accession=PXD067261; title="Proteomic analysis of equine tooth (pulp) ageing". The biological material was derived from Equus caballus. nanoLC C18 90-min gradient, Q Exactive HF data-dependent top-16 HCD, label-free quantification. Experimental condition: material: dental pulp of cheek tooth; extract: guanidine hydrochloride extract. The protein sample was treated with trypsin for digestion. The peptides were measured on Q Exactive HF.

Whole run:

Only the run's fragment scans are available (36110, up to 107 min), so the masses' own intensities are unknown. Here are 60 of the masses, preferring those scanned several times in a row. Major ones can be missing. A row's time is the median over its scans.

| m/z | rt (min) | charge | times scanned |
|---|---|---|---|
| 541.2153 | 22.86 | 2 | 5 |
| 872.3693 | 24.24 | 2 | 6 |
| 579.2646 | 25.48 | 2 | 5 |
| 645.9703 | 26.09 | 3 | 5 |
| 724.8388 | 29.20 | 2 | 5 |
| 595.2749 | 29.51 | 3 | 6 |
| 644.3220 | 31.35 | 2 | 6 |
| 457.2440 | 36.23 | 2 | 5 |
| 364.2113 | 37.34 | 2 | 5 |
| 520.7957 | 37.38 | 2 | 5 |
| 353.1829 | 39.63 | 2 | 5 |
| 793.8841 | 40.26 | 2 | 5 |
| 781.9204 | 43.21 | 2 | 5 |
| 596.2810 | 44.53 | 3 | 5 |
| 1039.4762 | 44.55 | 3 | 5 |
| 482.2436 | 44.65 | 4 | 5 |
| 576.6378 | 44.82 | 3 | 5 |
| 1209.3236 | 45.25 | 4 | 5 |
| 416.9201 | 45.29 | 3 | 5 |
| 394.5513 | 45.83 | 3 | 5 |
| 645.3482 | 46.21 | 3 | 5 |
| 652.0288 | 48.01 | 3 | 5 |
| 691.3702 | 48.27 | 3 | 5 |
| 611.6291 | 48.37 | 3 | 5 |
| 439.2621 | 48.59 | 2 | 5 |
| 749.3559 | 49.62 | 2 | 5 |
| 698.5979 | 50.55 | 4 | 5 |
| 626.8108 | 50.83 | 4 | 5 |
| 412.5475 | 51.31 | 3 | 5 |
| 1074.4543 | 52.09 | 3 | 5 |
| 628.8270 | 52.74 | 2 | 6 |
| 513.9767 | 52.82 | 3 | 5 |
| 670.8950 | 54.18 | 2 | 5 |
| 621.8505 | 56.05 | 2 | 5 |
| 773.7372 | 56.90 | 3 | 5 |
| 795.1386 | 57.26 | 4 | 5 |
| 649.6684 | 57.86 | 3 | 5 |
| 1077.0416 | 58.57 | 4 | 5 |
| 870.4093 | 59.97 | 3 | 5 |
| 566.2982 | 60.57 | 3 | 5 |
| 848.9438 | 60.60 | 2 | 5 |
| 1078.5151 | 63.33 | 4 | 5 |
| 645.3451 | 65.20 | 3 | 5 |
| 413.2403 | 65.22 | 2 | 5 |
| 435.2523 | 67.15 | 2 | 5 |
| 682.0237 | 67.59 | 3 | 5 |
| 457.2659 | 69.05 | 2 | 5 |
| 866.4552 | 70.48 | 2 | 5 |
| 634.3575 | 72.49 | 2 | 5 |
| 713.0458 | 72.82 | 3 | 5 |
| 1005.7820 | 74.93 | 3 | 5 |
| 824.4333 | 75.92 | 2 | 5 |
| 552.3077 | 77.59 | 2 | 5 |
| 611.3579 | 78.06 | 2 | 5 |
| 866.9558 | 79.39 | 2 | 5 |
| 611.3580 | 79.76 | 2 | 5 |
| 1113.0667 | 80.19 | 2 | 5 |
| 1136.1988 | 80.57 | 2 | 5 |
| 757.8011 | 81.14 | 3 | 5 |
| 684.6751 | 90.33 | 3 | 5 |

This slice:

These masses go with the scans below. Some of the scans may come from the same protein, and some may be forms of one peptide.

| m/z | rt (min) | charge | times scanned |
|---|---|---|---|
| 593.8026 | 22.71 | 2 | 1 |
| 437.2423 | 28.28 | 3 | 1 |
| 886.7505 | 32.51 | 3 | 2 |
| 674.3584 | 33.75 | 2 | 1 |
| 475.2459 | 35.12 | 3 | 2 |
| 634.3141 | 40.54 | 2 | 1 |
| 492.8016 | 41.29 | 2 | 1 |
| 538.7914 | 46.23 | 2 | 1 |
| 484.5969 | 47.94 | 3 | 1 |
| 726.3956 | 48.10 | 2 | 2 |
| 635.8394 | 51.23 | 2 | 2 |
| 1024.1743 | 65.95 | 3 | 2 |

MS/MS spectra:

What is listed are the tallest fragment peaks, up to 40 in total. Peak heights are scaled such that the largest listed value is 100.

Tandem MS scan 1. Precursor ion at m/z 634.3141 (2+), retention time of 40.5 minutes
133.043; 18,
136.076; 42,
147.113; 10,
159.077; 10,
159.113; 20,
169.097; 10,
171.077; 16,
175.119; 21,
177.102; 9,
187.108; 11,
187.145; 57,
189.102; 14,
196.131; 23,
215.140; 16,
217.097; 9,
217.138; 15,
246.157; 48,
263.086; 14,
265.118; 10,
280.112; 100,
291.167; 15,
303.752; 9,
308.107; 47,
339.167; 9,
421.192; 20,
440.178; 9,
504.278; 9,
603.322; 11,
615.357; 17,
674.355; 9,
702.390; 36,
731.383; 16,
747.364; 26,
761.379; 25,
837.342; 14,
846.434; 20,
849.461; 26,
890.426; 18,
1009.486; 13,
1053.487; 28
Peak assignments:
y1: 175.119
y2: 246.157
y6: 674.355
y7: 761.379
y8: 890.426
y9: 1053.487
b2: 215.140
a2: 187.145
Y immonium: 136.076
Match: TLYESELADAR (prob. 0.99)
Probably co-isolated: TGTC[Carbamidomethyl]FSGLVNGR [z=2] - b2 159.077, y6 615.357, y7 702.390, y8 849.461, y9 1009.486

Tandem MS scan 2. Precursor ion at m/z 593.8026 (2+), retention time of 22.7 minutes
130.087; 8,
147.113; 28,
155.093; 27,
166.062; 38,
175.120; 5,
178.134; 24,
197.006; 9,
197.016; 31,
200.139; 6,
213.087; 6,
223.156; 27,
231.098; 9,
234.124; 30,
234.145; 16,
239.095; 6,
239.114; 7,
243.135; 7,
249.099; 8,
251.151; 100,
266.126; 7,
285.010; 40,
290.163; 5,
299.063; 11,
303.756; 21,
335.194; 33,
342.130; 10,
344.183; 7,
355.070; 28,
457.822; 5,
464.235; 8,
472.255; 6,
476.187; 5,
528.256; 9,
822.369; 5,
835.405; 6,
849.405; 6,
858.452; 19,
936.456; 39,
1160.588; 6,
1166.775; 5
Peak assignments:
y1: 147.113
y2: 234.145
y3: 335.194
y4: 464.235
y7: 835.405
y8: 936.456
b2: 251.151
y1-NH3: 130.087
y9-H2O^2: 528.256
a2: 223.156
internal TE-H2O: 213.087
internal TE: 231.098
internal HT: 239.114
internal EL: 243.135
internal TEL: 344.183
Match: LHTELEETSK (prob. 0.99)

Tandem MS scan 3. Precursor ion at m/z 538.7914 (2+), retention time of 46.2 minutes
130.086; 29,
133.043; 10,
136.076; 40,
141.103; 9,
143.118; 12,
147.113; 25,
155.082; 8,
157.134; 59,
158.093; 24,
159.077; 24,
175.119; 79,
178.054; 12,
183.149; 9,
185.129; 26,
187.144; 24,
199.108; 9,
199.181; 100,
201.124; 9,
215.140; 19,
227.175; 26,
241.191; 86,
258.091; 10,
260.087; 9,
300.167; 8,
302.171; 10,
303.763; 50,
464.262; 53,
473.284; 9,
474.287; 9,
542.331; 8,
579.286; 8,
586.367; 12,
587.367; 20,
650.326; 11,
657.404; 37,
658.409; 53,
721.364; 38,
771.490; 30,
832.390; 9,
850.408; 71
Peak assignments:
y1: 175.119
y4: 464.262
y5: 579.286
y6: 650.326
y7: 721.364
y8: 850.408
b2: 227.175
y1-NH3: 158.093
y3-NH3: 300.167
y8-H2O: 832.390
a2: 199.181
Match: LLEAADFAAR (prob. 0.99)

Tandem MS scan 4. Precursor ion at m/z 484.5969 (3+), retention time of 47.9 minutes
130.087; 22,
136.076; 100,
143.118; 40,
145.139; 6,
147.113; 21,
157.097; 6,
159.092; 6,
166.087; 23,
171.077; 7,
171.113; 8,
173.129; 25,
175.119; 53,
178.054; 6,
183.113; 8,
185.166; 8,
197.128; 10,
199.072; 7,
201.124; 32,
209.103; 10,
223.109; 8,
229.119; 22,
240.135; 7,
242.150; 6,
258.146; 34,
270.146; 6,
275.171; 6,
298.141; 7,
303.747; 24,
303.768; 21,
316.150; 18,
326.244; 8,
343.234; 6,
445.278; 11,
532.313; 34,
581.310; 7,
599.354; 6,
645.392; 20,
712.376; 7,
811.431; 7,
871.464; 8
Peak assignments:
y1: 147.113
y2: 275.171
y4: 445.278
y5: 532.313
y6: 645.392
b2: 229.119
b3: 316.150
y1-NH3: 130.087
y2-NH3: 258.146
b3-H2O: 298.141
a2: 201.124
internal GL-CO: 143.118
internal GL: 171.113
internal QL: 242.150
Y immonium: 136.076
Match: VESLSYQLSGLQK (prob. 0.99)

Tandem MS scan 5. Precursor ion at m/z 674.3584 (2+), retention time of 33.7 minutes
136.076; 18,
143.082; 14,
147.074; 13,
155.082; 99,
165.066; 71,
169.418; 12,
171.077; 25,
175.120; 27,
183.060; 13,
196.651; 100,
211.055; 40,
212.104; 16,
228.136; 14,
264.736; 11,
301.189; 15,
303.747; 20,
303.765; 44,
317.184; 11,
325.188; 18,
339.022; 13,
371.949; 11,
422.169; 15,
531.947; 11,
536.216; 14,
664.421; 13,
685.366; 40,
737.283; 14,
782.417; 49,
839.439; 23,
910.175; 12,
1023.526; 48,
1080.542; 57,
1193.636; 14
Peak assignments:
y1: 175.120
y7: 685.366
y8: 782.417
y9: 839.439
y11: 1023.526
y12: 1080.542
y13: 1193.636
b2: 155.082
b4: 325.188
internal GP[Oxidation]-CO: 143.082
internal GP[Oxidation]: 171.077
Match: GPLGP[Oxidation]AGPP[Oxidation]GGP[Oxidation]GLR (prob. 0.75); else something else (prob. 0.25)

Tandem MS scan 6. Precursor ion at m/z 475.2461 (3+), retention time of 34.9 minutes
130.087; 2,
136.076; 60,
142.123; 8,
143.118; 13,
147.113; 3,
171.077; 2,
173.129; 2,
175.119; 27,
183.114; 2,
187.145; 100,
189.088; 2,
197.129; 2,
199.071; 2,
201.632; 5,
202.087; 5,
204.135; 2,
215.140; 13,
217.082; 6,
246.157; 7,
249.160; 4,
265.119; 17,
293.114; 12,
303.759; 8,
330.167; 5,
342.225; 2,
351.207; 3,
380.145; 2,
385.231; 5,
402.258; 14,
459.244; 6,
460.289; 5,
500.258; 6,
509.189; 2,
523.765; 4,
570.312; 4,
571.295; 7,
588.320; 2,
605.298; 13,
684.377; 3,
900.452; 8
Against scan 1, this peptide measures about 156.10 Da heavier. Shared peaks include scan 1's b2 and y1. Shifted by that mass: that scan's y2 to 402.258 (y3 here).
Peak assignments:
y1: 175.119
y3: 402.258
y3^2: 201.632
y5: 588.320
y6^2: 351.207
y8^2: 459.244
y9^2: 523.765
y10^2: 605.298
b2: 215.140
y3-NH3: 385.231
y4-NH3: 500.258
y5-H2O: 570.312
y5-NH3: 571.295
y6-NH3: 684.377
y8-NH3: 900.452
b2-H2O: 197.129
a2: 187.145
internal ES-CO: 189.088
internal ES-H2O: 199.071
internal ES: 217.082
internal YE-CO: 265.119
internal YE: 293.114
internal SEL: 330.167
internal YES: 380.145
internal YESE: 509.189
Y immonium: 136.076
Match: TLYESELADARR (prob. 0.99)

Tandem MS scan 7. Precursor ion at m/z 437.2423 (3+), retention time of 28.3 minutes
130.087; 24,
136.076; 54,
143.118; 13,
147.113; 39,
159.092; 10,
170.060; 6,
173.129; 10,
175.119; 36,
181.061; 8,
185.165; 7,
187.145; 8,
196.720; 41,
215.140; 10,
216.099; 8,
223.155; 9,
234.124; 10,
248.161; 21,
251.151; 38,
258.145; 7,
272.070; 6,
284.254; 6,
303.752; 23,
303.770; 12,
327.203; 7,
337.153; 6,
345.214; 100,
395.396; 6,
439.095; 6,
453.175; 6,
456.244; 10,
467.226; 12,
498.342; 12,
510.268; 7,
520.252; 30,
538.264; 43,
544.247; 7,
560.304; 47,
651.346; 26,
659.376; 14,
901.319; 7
Peak assignments:
y1: 147.113
y2: 248.161
y3: 345.214
y5: 560.304
y6: 659.376
b2: 251.151
b4: 467.226
b5: 538.264
b6: 651.346
y1-NH3: 130.087
y3-H2O: 327.203
y4-NH3: 456.244
b5-H2O: 520.252
a2: 223.155
a5: 510.268
internal SQ: 216.099
Match: LHTDALVSQPTK (prob. 0.99)

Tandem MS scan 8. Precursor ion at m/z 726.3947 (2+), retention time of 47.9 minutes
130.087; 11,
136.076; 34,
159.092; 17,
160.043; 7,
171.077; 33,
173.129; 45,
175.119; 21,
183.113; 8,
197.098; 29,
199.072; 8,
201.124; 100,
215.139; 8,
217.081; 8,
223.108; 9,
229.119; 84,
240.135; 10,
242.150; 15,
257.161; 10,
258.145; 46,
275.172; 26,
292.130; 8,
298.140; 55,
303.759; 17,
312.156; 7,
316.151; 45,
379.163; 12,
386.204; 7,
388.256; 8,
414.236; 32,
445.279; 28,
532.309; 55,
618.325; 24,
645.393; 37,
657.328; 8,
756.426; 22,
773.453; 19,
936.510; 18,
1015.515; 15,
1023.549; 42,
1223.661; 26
The same neutral mass as scan 4, in a different charge state and at about the same time. Shared peaks include scan 4's b2, b3, y2, y4, y5 and y6.
Peak assignments:
y2: 275.172
y3: 388.256
y4: 445.279
y5: 532.309
y6: 645.393
y7: 773.453
y8: 936.510
y9: 1023.549
y11: 1223.661
b2: 229.119
b3: 316.151
y1-NH3: 130.087
y2-H2O: 257.161
y2-NH3: 258.145
y7-NH3: 756.426
b3-H2O: 298.140
a2: 201.124
internal ES-H2O: 199.072
internal ES: 217.081
internal QL: 242.150
internal YQ: 292.130
internal SYQ: 379.163
internal QLSG: 386.204
Y immonium: 136.076
Match: VESLSYQLSGLQK (prob. 0.99)

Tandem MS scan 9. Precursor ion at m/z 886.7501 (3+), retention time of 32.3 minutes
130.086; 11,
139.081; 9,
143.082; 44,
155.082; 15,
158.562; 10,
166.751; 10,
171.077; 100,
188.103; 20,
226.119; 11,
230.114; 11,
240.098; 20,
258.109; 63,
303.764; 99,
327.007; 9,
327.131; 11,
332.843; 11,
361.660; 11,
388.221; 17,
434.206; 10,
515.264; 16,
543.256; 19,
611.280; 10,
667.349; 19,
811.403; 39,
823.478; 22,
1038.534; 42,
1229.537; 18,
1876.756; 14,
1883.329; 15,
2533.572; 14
Peak assignments: none
Match: unassigned

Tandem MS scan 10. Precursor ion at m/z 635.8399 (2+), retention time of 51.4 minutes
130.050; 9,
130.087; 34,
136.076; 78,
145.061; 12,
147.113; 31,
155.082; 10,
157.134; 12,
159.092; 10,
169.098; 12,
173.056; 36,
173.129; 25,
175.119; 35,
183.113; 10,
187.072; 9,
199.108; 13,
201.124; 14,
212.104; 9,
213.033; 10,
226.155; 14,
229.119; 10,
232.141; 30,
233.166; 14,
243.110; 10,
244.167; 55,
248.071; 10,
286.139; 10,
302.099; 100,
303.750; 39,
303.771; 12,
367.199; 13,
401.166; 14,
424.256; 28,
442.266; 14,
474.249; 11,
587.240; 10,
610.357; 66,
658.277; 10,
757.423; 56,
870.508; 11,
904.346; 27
Peak assignments:
y1: 147.113
y2: 244.167
y4: 442.266
y6: 610.357
y7: 757.423
y8: 870.508
b2: 173.056
b3: 302.099
b4: 401.166
y1-NH3: 130.087
y2-H2O: 226.155
y4-H2O: 424.256
a2: 145.061
internal PA: 169.098
internal GE: 187.072
internal PT: 199.108
internal EV-CO: 201.124
internal EV: 229.119
internal GEV: 286.139
internal PAPT: 367.199
Match: DGEVIFPAPTPK (prob. 0.99)

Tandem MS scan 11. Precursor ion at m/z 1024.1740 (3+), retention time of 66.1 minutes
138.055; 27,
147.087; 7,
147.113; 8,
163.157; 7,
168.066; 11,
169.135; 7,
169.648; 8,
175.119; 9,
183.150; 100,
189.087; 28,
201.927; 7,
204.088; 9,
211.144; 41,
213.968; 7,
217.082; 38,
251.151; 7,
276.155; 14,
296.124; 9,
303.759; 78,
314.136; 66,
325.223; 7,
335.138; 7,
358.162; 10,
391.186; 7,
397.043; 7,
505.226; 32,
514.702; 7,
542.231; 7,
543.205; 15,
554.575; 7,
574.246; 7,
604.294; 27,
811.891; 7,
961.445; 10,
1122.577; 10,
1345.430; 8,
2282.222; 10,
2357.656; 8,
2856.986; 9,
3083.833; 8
Peak assignments:
y1: 147.113
y2: 276.155
y3: 391.186
y4: 505.226
y5: 604.294
y8: 961.445
b2: 217.082
b3: 314.136
b3-H2O: 296.124
a2: 189.087
internal PVK: 325.223
internal DEI: 358.162
internal PESND: 543.205
Match: SEPIPESNDGPVKVVVAENFDEIVNDEK selected as M+1 (prob. 0.85); else something else (prob. 0.15)

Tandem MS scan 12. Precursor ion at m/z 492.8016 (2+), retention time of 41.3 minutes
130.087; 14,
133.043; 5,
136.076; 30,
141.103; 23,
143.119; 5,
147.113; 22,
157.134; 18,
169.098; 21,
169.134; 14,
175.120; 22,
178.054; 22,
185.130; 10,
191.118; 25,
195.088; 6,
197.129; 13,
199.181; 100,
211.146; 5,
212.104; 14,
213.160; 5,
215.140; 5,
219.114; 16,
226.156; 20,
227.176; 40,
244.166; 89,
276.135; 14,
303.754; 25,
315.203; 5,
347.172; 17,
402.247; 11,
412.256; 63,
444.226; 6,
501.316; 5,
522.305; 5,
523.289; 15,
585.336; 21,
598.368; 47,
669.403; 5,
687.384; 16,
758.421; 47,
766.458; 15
Peak assignments:
y1: 147.113
y2: 244.166
y3: 315.203
y4: 412.256
y6: 687.384
y7: 758.421
b2: 227.176
y1-NH3: 130.087
y2-H2O: 226.156
y5-NH3: 523.289
a2: 199.181
internal PA-CO: 141.103
internal LA-CO: 157.134
internal PA: 169.098
internal LA: 185.130
internal AF-CO: 191.118
internal AF: 219.114
internal FQ: 276.135
internal AFQ: 347.172
internal AFQP: 444.226
Match: LLAFQPAPK (prob. 0.90)

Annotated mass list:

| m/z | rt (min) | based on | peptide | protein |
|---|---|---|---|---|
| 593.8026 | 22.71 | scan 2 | LHTELEETSK | LMNB2 |
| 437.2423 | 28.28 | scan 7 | LHTDALVSQPTK | COL14A1 |
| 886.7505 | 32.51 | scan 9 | not assigned | - |
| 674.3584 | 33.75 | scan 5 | GPLGP[Oxidation]AGPP[Oxidation]GGP[Oxidation]GLR (uncertain) | COL14A1, if the peptide is right |
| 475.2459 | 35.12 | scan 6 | TLYESELADARR | LMNB2 |
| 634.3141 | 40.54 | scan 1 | TLYESELADAR | LMNB2 |
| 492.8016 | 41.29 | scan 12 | LLAFQPAPK | PYCR2 |
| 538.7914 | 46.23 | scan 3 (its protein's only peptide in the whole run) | LLEAADFAAR | HDDC3 (rests on one peptide) |
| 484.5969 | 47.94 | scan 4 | VESLSYQLSGLQK | LMNB2 |
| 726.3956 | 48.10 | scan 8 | VESLSYQLSGLQK | LMNB2 |
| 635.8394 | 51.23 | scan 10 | DGEVIFPAPTPK | NNT |
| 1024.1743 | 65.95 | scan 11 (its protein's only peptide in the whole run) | SEPIPESNDGPVKVVVAENFDEIVNDEK selected as M+1 | Protein disulfide-isomerase (K9K2E5) (rests on one peptide) |

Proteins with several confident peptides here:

- Scans 1, 2, 4, 6 and 8: 4 peptides of Lamin-B2 (LMNB2, F7ALF9). These scans cover residues 93-104, 123-132 and 313-325 of its 690 residues.